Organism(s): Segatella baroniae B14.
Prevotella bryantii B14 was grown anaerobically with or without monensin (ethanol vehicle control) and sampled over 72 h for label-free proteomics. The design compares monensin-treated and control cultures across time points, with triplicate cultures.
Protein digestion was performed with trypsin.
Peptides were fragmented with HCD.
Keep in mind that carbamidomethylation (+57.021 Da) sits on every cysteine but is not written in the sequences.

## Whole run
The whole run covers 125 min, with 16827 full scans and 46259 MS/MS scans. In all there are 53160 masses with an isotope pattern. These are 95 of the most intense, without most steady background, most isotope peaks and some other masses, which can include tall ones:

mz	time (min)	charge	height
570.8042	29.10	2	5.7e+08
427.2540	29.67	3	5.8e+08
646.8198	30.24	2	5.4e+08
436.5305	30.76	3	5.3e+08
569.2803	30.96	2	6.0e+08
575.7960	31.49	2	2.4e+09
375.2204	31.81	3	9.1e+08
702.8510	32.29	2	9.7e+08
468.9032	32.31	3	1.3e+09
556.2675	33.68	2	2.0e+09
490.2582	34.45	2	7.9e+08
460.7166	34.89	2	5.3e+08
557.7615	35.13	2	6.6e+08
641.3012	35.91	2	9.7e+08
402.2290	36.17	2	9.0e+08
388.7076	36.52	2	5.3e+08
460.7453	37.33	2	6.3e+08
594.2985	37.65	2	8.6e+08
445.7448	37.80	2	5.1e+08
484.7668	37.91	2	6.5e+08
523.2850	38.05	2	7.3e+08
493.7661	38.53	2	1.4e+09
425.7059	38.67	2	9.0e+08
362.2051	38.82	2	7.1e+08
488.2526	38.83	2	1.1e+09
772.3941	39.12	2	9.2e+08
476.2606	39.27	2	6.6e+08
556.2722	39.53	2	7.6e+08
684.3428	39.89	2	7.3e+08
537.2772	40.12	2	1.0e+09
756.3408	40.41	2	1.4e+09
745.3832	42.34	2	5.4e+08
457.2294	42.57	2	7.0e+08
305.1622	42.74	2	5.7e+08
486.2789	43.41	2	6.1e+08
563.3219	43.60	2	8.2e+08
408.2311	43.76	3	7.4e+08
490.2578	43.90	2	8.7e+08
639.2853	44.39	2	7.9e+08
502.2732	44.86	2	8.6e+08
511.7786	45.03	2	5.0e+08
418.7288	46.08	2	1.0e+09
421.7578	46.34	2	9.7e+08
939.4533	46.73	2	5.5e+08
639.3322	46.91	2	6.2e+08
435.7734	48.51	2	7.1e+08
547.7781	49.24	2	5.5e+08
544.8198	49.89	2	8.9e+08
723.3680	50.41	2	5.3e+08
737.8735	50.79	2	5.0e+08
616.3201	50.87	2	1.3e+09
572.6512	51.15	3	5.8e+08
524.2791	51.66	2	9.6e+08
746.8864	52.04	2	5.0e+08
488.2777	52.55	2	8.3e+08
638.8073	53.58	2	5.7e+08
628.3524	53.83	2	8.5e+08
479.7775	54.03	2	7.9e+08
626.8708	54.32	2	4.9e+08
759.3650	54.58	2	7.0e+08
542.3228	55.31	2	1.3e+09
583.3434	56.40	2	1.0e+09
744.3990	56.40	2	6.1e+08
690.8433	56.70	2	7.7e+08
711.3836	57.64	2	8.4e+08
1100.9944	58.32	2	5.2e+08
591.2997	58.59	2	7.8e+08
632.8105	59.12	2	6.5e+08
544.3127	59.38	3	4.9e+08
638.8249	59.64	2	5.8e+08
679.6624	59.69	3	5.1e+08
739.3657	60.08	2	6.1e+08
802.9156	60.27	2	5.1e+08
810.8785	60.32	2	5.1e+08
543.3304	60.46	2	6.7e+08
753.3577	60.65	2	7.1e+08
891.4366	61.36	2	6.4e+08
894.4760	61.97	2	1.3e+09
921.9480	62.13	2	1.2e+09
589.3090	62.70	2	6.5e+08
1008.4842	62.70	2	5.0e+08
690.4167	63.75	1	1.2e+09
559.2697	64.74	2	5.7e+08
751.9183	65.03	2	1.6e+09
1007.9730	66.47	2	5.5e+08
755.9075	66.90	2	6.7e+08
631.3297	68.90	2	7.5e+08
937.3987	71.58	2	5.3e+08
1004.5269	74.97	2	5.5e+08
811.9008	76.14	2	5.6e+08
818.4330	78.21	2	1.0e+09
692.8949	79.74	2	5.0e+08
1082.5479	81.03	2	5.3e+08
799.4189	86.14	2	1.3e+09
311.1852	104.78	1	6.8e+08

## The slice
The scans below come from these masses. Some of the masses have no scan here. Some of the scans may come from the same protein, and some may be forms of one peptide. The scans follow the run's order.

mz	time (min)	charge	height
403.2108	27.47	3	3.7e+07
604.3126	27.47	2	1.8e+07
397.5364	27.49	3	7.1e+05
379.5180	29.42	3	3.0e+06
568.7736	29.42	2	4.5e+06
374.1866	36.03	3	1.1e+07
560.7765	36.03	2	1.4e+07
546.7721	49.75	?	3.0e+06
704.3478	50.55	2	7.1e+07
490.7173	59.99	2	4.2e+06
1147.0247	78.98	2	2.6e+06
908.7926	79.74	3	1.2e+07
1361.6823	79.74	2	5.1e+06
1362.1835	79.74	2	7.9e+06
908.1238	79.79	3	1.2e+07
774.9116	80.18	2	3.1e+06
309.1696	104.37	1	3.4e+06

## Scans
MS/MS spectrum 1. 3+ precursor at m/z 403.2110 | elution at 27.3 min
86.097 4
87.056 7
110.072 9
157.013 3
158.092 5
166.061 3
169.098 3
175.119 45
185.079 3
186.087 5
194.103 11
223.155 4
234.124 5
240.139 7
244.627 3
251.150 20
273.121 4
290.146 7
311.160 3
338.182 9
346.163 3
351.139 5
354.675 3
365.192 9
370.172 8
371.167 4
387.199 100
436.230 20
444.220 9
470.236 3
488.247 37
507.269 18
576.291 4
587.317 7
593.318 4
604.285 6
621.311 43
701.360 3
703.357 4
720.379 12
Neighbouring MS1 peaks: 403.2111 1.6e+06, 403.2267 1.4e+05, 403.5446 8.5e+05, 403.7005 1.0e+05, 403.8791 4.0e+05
Assignment: LHNAANVTPDR [0.99]
Protein: OmpA-related protein (PBR_2166, D8DWT8, Segatella baroniae)
What each peak is: 86.097: immonium L/I, 87.056: immonium N, 110.072: immonium H, 158.092: y1-NH3, 175.119: y1, 186.087: internal NA, 194.103: y3^2, 223.155: a2, 244.627: y4^2, 251.150: b2, 273.121: y2-NH3, 290.146: y2, 311.160: b6^2, 365.192: b3, 370.172: y3-NH3, 371.167: internal NAAN, 387.199: y3, 436.230: b4, 470.236: y4-H2O, 488.247: y4, 507.269: b5, 587.317: y5, 593.318: a6, 604.285: b6-NH3, 621.311: b6, 701.360: y6, 703.357: b7-NH3, 720.379: b7

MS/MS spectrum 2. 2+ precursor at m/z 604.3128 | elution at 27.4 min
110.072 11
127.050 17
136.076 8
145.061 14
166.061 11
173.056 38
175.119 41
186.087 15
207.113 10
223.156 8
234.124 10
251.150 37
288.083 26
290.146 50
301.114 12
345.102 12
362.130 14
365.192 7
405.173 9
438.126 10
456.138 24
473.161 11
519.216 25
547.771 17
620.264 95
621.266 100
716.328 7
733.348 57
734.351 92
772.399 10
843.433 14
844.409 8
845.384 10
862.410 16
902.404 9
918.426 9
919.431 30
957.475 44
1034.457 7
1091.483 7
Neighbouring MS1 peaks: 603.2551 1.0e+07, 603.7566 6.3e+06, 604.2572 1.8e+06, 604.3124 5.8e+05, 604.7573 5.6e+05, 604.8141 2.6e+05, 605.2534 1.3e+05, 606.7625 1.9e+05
Same neutral mass as scan 1, in a different charge state and at about the same time. The peaks in common include scan 1's b2, b3, y1 and y2.
Assignment: LHNAANVTPDR [0.99]
Protein: OmpA-related protein (PBR_2166, D8DWT8, Segatella baroniae)
What each peak is: 110.072: immonium H, 175.119: y1, 223.156: a2, 251.150: b2, 290.146: y2, 365.192: b3, 547.771: y10^2, 772.399: y7, 843.433: y8, 957.475: y9

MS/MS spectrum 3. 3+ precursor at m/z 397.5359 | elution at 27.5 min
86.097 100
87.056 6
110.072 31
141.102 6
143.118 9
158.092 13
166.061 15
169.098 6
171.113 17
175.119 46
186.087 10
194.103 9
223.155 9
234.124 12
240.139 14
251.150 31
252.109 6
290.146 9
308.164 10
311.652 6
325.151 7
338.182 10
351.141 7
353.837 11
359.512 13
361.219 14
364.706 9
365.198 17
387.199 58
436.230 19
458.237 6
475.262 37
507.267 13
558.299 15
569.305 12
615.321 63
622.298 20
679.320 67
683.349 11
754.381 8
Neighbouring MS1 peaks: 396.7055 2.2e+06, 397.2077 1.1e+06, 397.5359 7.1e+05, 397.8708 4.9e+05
Compared with scan 2, the neutral mass is about 17.03 Da lighter. The peaks in common include scan 2's b2, y1 and y2.
Assignment: LHNAAN(-nh3)VTPDR [0.75]
Protein: OmpA-related protein (PBR_2166, D8DWT8, Segatella baroniae), if the peptide is right
What each peak is: 86.097: immonium L/I, 87.056: immonium N, 110.072: immonium H, 158.092: y1-NH3, 175.119: y1, 186.087: internal NA, 194.103: y3^2, 223.155: a2, 251.150: b2, 252.109: internal HN, 290.146: y2, 387.199: y3, 436.230: b4, 507.267: b5, 569.305: y5-H2O

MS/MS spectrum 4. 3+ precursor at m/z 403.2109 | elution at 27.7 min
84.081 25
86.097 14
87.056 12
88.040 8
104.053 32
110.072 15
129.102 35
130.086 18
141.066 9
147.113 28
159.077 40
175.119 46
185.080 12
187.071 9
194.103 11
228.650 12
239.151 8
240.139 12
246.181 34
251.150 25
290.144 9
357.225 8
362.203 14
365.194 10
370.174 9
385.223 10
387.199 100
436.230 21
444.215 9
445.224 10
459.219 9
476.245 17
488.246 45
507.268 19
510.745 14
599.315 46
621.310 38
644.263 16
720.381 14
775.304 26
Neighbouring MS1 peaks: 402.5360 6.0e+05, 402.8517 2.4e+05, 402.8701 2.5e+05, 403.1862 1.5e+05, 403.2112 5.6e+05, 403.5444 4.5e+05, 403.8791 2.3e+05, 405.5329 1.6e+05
The same neutral mass as scan 2, in a different charge state and at about the same time. The peaks in common include that scan's b2, b3, y1 and y2.
Assignment: LHNAANVTPDR [0.99]
Protein: OmpA-related protein (PBR_2166, D8DWT8, Segatella baroniae)
What each peak is: 86.097: immonium L/I, 87.056: immonium N, 88.040: immonium D, 110.072: immonium H, 175.119: y1, 194.103: y3^2, 251.150: b2, 290.144: y2, 365.194: b3, 370.174: y3-NH3, 387.199: y3, 436.230: b4, 488.246: y4, 507.268: b5, 621.310: b6, 720.381: b7

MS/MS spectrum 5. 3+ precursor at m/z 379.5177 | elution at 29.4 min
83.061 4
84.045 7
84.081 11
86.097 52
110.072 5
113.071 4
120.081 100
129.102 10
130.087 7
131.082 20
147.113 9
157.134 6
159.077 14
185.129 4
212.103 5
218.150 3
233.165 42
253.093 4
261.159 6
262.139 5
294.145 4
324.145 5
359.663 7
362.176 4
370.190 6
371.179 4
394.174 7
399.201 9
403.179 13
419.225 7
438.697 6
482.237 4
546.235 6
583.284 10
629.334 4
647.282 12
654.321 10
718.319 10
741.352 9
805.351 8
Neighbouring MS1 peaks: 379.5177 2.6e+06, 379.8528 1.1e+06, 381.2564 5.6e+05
Assignment: FIASATM(ox)HDK [0.99]
Protein: OmpA-related protein (PBR_2166, D8DWT8, Segatella baroniae)
What each peak is: 84.081: immonium K-NH3, 86.097: immonium L/I, 110.072: immonium H, 120.081: immonium F, 129.102: y1-H2O, 130.087: y1-NH3, 131.082: internal AS-CO, 147.113: y1, 157.134: internal IA-CO, 159.077: internal AS, 185.129: internal IA, 233.165: a2, 253.093: internal HD, 261.159: b2, 262.139: y2, 324.145: y5^2, 359.663: y6^2, 371.179: y7-CH4SO^2, 394.174: y7-H2O^2, 399.201: y3, 403.179: y7^2, 419.225: b4, 438.697: y8^2, 482.237: y4-CH4SO, 546.235: y4, 583.284: y5-CH4SO, 647.282: y5, 654.321: y6-CH4SO, 718.319: y6, 741.352: y7-CH4SO, 805.351: y7

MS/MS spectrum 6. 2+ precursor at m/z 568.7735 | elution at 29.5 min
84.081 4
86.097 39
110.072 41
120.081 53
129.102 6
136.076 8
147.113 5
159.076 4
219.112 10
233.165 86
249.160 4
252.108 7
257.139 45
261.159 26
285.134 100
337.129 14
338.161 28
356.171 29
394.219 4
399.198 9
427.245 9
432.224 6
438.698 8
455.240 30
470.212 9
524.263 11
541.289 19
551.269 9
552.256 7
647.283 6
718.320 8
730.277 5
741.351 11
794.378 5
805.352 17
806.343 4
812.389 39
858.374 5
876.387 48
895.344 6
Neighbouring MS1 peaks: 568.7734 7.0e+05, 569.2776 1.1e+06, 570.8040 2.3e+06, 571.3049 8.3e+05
The same neutral mass as scan 5, in a different charge state and at about the same time. Shared peaks include scan 5's b2, y1, y3, y5, y6, y7 and y8^2.
Assignment: FIASATM(ox)HDK [0.99]
Protein: OmpA-related protein (PBR_2166, D8DWT8, Segatella baroniae)
What each peak is: 84.081: immonium K-NH3, 86.097: immonium L/I, 110.072: immonium H, 120.081: immonium F, 129.102: y1-H2O, 147.113: y1, 159.076: internal AS, 233.165: a2, 261.159: b2, 399.198: y3, 438.698: y8^2, 647.283: y5, 718.320: y6, 741.351: y7-CH4SO, 805.352: y7, 812.389: y8-CH4SO, 858.374: y8-H2O, 876.387: y8

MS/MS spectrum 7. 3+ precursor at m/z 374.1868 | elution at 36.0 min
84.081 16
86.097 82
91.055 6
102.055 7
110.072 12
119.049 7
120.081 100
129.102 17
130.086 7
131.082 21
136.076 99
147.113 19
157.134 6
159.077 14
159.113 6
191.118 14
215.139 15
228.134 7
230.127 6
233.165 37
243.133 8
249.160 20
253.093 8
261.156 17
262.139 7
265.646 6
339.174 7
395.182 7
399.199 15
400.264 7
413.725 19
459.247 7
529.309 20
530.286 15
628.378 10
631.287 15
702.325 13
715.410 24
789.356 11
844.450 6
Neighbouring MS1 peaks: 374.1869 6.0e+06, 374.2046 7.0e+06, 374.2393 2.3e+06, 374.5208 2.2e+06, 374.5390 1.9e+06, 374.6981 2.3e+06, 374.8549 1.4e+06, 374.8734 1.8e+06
Relative to scan 5, the neutral mass is about 15.99 Da lighter. Recurring here: scan 5's b2, y1, y2 and y3. Shifted by that mass, divided by the ion's charge: scan 5's y5 to 631.287, y6 to 702.325, y7 to 789.356, y7^2 to 395.182.
Assignment: FIASATMHDK [0.99]
Protein: OmpA-related protein (PBR_2166, D8DWT8, Segatella baroniae)
What each peak is: 84.081: immonium K-NH3, 86.097: immonium L/I, 110.072: immonium H, 120.081: immonium F, 129.102: y1-H2O, 130.086: y1-NH3, 131.082: internal AS-CO, 147.113: y1, 159.077: internal AS, 233.165: a2, 253.093: internal HD, 261.156: b2, 262.139: y2, 395.182: y7^2, 399.199: y3, 631.287: y5, 702.325: y6, 789.356: y7

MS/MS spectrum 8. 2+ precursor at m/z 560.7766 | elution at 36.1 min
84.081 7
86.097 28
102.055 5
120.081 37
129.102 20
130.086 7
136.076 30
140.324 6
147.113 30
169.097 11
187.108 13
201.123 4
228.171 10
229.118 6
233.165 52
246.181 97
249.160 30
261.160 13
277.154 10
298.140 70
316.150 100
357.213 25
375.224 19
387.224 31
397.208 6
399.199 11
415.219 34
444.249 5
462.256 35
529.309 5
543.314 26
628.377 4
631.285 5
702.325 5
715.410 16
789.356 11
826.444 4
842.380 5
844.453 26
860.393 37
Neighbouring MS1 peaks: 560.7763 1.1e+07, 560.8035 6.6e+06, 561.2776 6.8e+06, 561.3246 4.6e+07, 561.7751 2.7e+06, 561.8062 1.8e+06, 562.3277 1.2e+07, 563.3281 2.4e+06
The same neutral mass as scan 7, at another charge and at about the same time. Recurring here: scan 7's b2, y1, y3, y5, y6 and y7.
Assignment: FIASATMHDK [0.99]
Protein: OmpA-related protein (PBR_2166, D8DWT8, Segatella baroniae)
What each peak is: 84.081: immonium K-NH3, 86.097: immonium L/I, 120.081: immonium F, 129.102: y1-H2O, 130.086: y1-NH3, 147.113: y1, 233.165: a2, 261.160: b2, 316.150: y5^2, 399.199: y3, 631.285: y5, 702.325: y6, 789.356: y7, 842.380: y8-H2O, 860.393: y8
Further peaks fit a co-eluting peptide: YLESVERPK, 2+, precursor 560.80. Ions: 277.154: b2, 529.309: y4, 628.377: y5, 715.410: y6, 844.453: y7

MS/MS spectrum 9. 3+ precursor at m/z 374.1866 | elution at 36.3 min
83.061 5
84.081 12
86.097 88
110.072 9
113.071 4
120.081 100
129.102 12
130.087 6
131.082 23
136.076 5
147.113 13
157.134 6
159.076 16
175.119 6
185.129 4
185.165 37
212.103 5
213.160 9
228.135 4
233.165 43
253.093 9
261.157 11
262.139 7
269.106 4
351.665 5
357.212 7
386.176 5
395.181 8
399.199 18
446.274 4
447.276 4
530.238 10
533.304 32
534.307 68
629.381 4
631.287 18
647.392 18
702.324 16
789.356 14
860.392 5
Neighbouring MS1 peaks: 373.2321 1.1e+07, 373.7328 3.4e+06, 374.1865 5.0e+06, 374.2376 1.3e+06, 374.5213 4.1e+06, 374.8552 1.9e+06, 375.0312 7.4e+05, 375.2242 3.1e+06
Same precursor as scan 7 and at about the same time. Recurring here: that scan's b2, y1, y2, y3, y5, y6, y7 and y7^2.
Assignment: FIASATMHDK [0.99]
Protein: OmpA-related protein (PBR_2166, D8DWT8, Segatella baroniae)
What each peak is: 84.081: immonium K-NH3, 86.097: immonium L/I, 110.072: immonium H, 120.081: immonium F, 129.102: y1-H2O, 130.087: y1-NH3, 131.082: internal AS-CO, 147.113: y1, 157.134: internal IA-CO, 159.076: internal AS, 185.129: internal IA, 233.165: a2, 253.093: internal HD, 261.157: b2, 262.139: y2, 269.106: internal MH, 351.665: y6^2, 386.176: y7-H2O^2, 395.181: y7^2, 399.199: y3, 530.238: y4, 631.287: y5, 702.324: y6, 789.356: y7, 860.392: y8

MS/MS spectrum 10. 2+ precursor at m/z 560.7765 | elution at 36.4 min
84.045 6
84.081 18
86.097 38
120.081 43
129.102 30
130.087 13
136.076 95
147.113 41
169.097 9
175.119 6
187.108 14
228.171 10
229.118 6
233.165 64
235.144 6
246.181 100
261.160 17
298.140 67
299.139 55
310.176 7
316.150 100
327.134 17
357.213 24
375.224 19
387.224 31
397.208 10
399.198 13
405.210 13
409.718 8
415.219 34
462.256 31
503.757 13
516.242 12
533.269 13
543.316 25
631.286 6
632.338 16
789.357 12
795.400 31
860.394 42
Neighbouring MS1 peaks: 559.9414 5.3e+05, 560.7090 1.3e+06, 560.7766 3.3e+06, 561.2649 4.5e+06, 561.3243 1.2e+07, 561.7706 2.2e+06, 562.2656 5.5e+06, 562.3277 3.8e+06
Same neutral mass as scan 7, in a different charge state and at about the same time. The peaks in common include that scan's b2, y1, y3, y5 and y7.
Assignment: FIASATMHDK [0.99]
Protein: OmpA-related protein (PBR_2166, D8DWT8, Segatella baroniae)
What each peak is: 84.081: immonium K-NH3, 86.097: immonium L/I, 120.081: immonium F, 129.102: y1-H2O, 130.087: y1-NH3, 147.113: y1, 233.165: a2, 261.160: b2, 316.150: y5^2, 399.198: y3, 631.286: y5, 789.357: y7, 860.394: y8

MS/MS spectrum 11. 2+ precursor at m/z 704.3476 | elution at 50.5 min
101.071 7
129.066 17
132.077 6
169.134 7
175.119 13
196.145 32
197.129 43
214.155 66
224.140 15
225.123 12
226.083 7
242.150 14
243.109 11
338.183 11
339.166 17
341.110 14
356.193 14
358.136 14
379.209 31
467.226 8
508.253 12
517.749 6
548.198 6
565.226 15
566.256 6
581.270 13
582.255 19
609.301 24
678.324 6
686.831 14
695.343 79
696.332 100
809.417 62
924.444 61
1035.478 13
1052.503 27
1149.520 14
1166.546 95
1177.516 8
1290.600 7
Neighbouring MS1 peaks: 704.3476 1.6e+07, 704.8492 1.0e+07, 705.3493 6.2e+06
Assignment: QINQDISTEGFR [0.99]
Protein: OmpA-related protein (PBR_2166, D8DWT8, Segatella baroniae)
What each peak is: 101.071: a1, 175.119: y1, 214.155: a2, 224.140: b2-H2O, 225.123: b2-NH3, 242.150: b2, 243.109: internal NQ, 338.183: b3-H2O, 339.166: b3-NH3, 356.193: b3, 358.136: internal NQD, 379.209: y3, 467.226: b4-NH3, 508.253: y4, 517.749: y9-H2O^2, 581.270: b5-H2O, 582.255: b5-NH3, 609.301: y5, 678.324: y6-H2O, 695.343: prec-H2O^2, 696.332: y6, 809.417: y7, 924.444: y8, 1035.478: y9-NH3, 1052.503: y9, 1149.520: y10-NH3, 1166.546: y10

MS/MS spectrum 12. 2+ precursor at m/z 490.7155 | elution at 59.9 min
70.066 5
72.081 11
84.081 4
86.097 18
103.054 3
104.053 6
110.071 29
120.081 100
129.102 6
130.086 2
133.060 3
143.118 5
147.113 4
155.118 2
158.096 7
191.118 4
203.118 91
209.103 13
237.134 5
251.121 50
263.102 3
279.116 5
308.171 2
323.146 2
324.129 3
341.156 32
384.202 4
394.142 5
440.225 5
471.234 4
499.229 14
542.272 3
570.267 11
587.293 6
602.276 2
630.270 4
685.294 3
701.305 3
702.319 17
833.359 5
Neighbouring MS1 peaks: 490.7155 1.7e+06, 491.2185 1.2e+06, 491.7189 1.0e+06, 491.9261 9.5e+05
Assignment: FMDFVHAN [0.99]
Protein: OmpA-related protein (PBR_2166, D8DWT8, Segatella baroniae)
What each peak is: 72.081: immonium V, 104.053: immonium M, 110.071: immonium H, 120.081: immonium F, 133.060: y1, 209.103: internal HA, 237.134: internal VH, 251.121: a2, 263.102: internal DF, 279.116: b2, 308.171: internal VHA, 323.146: y3-H2O, 324.129: y3-NH3, 341.156: y3, 384.202: internal FVH, 394.142: b3, 440.225: y4, 499.229: internal DFVH, 570.267: y5-NH3, 587.293: y5, 685.294: y6-NH3, 702.319: y6, 833.359: y7

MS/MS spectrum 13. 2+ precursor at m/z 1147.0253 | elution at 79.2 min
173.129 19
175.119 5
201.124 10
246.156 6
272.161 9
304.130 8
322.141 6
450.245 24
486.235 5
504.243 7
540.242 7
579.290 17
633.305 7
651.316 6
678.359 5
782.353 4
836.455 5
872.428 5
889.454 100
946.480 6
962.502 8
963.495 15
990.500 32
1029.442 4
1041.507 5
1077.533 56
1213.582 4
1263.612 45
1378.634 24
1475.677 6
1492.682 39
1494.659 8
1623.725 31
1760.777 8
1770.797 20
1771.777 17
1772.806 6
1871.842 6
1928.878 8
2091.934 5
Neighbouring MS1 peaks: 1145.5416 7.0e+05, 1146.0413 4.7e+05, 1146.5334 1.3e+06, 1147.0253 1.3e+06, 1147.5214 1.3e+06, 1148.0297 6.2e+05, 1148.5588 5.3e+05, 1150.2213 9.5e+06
Assignment: TVYGTFMNDWSTPNVEGFAR picked at isotope +1 [0.99]
Protein: OmpA-related protein (PBR_2166, D8DWT8, Segatella baroniae)
What each peak is: 173.129: a2, 175.119: y1, 201.124: b2, 246.156: y2, 304.130: internal YGT-H2O, 322.141: internal YGT, 450.245: y4, 504.243: b5-H2O, 579.290: y5, 651.316: b6-H2O, 678.359: y6, 782.353: b7-H2O, 872.428: y8-NH3, 889.454: y8, 990.500: y9, 1029.442: b9, 1077.533: y10, 1263.612: y11, 1378.634: y12, 1492.682: y13, 1623.725: y14, 1770.797: y15, 1871.842: y16, 1928.878: y17, 2091.934: y18

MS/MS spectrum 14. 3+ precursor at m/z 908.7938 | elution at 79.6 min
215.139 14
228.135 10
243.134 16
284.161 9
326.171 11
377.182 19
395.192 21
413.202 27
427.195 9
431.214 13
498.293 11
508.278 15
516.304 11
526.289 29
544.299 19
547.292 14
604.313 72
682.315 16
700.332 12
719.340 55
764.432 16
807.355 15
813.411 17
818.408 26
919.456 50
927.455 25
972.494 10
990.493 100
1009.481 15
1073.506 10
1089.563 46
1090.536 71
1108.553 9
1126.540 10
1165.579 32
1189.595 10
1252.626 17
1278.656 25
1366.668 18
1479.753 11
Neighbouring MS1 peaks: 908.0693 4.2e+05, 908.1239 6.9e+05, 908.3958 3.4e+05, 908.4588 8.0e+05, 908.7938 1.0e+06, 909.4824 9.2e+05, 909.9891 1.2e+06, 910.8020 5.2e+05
Assignment: ELTSLPGSNASSVLNYVATVDGPTAMK picked at isotope +2 [0.95]
Protein: OmpA-related protein (PBR_2166, D8DWT8, Segatella baroniae)
What each peak is: 215.139: a2, 228.135: internal LN, 243.134: b2, 326.171: b3-H2O, 377.182: internal NYV, 413.202: b4-H2O, 427.195: internal PGSNA, 431.214: b4, 516.304: a5, 526.289: b5-H2O, 544.299: b5, 547.292: y5, 604.313: y6, 719.340: y7, 818.408: y8, 919.456: y9, 990.493: y10, 1089.563: y11, 1126.540: b12-H2O, 1252.626: y12, 1366.668: y13, 1479.753: y14

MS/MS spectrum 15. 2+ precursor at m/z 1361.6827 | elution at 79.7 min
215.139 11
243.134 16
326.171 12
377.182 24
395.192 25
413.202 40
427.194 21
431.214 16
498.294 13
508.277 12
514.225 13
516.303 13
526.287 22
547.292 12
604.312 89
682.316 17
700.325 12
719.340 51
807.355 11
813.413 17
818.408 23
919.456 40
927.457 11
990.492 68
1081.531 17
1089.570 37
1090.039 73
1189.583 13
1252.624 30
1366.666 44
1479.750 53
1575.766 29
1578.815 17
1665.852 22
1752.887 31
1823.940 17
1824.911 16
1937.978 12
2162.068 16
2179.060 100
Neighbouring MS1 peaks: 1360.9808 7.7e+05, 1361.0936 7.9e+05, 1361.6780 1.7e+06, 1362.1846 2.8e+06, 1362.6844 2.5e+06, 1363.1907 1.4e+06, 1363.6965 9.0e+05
Assignment: ELTSLPGSNASSVLNYVATVDGPTAMK [0.99]
Protein: OmpA-related protein (PBR_2166, D8DWT8, Segatella baroniae)
What each peak is: 215.139: a2, 243.134: b2, 326.171: b3-H2O, 377.182: internal NYV, 413.202: b4-H2O, 427.194: internal PGSNA, 431.214: b4, 514.225: internal PGSNAS, 526.287: b5-H2O, 547.292: y5, 604.312: y6, 719.340: y7, 818.408: y8, 919.456: y9, 990.492: y10, 1081.531: y22-NH3^2, 1089.570: y11, 1090.039: y22^2, 1252.624: y12, 1366.666: y13, 1479.750: y14, 1578.815: y15, 1665.852: y16, 1752.887: y17, 1937.978: y19, 2179.060: y22

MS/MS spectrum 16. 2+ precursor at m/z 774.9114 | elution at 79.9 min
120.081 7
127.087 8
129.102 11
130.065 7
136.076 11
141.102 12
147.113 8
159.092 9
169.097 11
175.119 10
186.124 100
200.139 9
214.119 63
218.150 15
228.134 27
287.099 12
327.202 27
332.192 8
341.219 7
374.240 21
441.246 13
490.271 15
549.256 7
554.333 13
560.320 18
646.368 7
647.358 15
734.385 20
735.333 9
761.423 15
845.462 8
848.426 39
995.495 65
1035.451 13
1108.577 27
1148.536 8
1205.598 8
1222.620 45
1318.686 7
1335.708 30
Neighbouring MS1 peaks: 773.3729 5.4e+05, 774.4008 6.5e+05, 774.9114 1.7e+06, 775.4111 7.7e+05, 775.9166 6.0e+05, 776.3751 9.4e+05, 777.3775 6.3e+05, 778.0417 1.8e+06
Assignment: NVLNLFNSSWGVAK [0.99]
Protein: OmpA-related protein (PBR_2166, D8DWT8, Segatella baroniae)
What each peak is: 120.081: immonium F, 129.102: y1-H2O, 147.113: y1, 159.092: immonium W, 186.124: a2, 200.139: y2-H2O, 214.119: b2, 218.150: y2, 228.134: internal LN, 327.202: b3, 341.219: internal LNL, 374.240: y4, 441.246: b4, 554.333: b5, 560.320: y5, 647.358: y6, 734.385: y7, 848.426: y8, 995.495: y9, 1108.577: y10, 1205.598: y11-NH3, 1222.620: y11, 1318.686: y12-NH3, 1335.708: y12

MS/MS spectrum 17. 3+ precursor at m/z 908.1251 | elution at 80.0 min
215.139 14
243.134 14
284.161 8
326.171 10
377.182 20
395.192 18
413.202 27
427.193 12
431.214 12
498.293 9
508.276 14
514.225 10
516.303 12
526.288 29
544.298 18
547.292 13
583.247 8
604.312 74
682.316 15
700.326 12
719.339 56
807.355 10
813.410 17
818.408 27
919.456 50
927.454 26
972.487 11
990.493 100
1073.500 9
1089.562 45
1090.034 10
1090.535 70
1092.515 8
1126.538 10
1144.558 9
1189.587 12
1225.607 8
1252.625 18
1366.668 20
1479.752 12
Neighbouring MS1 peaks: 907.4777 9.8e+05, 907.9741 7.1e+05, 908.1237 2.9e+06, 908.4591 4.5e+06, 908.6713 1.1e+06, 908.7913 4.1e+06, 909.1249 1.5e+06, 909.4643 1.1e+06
The same neutral mass as scan 15, at another charge and at about the same time. Shared peaks include that scan's y8, y9, y10, y11, y12, y13, y14 and y22^2.
Assignment: ELTSLPGSNASSVLNYVATVDGPTAMK [0.99]
Protein: OmpA-related protein (PBR_2166, D8DWT8, Segatella baroniae)
What each peak is: 215.139: a2, 243.134: b2, 326.171: b3-H2O, 377.182: internal NYV, 413.202: b4-H2O, 427.193: internal PGSNA, 431.214: b4, 514.225: internal PGSNAS, 516.303: a5, 526.288: b5-H2O, 544.298: b5, 547.292: y5, 604.312: y6, 719.339: y7, 818.408: y8, 919.456: y9, 972.487: y10-H2O, 990.493: y10, 1089.562: y11, 1090.034: y22^2, 1126.538: b12-H2O, 1144.558: b12, 1225.607: b13-H2O, 1252.625: y12, 1366.668: y13, 1479.752: y14

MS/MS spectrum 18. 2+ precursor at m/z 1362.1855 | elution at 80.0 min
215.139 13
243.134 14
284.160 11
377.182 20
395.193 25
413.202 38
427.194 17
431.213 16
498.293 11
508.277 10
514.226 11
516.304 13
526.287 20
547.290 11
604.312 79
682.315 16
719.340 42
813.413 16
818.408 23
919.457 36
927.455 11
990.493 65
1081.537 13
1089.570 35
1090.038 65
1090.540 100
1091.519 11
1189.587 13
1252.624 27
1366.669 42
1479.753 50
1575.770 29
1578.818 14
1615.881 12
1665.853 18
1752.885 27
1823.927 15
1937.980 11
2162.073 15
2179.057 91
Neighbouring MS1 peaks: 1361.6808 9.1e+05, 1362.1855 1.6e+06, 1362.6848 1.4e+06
Assignment: ELTSLPGSNASSVLNYVATVDGPTAMK picked at isotope +1 [0.99]
Protein: OmpA-related protein (PBR_2166, D8DWT8, Segatella baroniae)
What each peak is: 215.139: a2, 243.134: b2, 377.182: internal NYV, 413.202: b4-H2O, 427.194: internal PGSNA, 431.213: b4, 514.226: internal PGSNAS, 526.287: b5-H2O, 547.290: y5, 604.312: y6, 719.340: y7, 818.408: y8, 919.457: y9, 990.493: y10, 1089.570: y11, 1090.038: y22^2, 1090.540: y22^2 13C, 1252.624: y12, 1366.669: y13, 1479.753: y14, 1578.818: y15, 1665.853: y16, 1752.885: y17, 1823.927: y18, 1937.980: y19, 2179.057: y22

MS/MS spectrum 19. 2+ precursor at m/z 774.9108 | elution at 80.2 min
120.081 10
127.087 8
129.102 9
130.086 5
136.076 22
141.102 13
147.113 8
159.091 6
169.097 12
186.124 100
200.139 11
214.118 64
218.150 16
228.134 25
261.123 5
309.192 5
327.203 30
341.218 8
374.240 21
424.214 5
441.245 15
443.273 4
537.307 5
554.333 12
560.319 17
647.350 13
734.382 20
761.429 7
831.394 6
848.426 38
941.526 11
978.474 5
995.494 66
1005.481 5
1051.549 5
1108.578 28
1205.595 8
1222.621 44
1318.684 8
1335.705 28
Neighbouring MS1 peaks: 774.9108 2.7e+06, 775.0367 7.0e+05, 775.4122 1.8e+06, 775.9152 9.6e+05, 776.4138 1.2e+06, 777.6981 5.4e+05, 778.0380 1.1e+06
The same precursor as scan 16 and at about the same time. Recurring here: scan 16's y5, y6, y7, y8, y9, y10, y11 and y12.
Assignment: NVLNLFNSSWGVAK [0.99]
Protein: OmpA-related protein (PBR_2166, D8DWT8, Segatella baroniae)
What each peak is: 120.081: immonium F, 129.102: y1-H2O, 130.086: y1-NH3, 147.113: y1, 159.091: immonium W, 186.124: a2, 200.139: y2-H2O, 214.118: b2, 218.150: y2, 228.134: internal LN, 309.192: b3-H2O, 327.203: b3, 341.218: internal LNL, 374.240: y4, 441.245: b4, 537.307: b5-NH3, 554.333: b5, 560.319: y5, 647.350: y6, 734.382: y7, 831.394: y8-NH3, 848.426: y8, 978.474: y9-NH3, 995.494: y9, 1108.578: y10, 1205.595: y11-NH3, 1222.621: y11, 1318.684: y12-NH3, 1335.705: y12

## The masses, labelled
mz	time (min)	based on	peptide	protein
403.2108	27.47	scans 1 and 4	LHNAANVTPDR	OmpA-related protein (D8DWT8)
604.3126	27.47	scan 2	LHNAANVTPDR	OmpA-related protein (D8DWT8)
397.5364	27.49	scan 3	LHNAAN(-nh3)VTPDR (uncertain)	OmpA-related protein (D8DWT8), if the peptide is right
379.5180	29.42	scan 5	FIASATM(ox)HDK	OmpA-related protein (D8DWT8)
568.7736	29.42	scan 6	FIASATM(ox)HDK	OmpA-related protein (D8DWT8)
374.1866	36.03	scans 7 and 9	FIASATMHDK	OmpA-related protein (D8DWT8)
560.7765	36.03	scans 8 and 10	FIASATMHDK	OmpA-related protein (D8DWT8)
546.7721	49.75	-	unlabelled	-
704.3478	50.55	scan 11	QINQDISTEGFR	OmpA-related protein (D8DWT8)
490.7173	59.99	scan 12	FMDFVHAN	OmpA-related protein (D8DWT8)
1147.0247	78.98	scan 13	TVYGTFMNDWSTPNVEGFAR picked at isotope +1	OmpA-related protein (D8DWT8)
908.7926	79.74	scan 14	ELTSLPGSNASSVLNYVATVDGPTAMK picked at isotope +2	OmpA-related protein (D8DWT8)
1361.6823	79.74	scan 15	ELTSLPGSNASSVLNYVATVDGPTAMK	OmpA-related protein (D8DWT8)
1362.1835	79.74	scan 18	ELTSLPGSNASSVLNYVATVDGPTAMK picked at isotope +1	OmpA-related protein (D8DWT8)
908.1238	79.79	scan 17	ELTSLPGSNASSVLNYVATVDGPTAMK	OmpA-related protein (D8DWT8)
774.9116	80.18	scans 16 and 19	NVLNLFNSSWGVAK	OmpA-related protein (D8DWT8)
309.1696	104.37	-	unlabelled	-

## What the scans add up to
- Scans 1, 2, 4, 5, 6, 7, 8, 9, 10, 11, 12, 13, 14, 15, 16, 17, 18 and 19: 7 peptides of OmpA-related protein (PBR_2166, D8DWT8, Segatella baroniae). These scans cover residues 772-791, 850-897, 957-964 and 1015-1040 of its 1089 residues. Scan 3 may belong here too.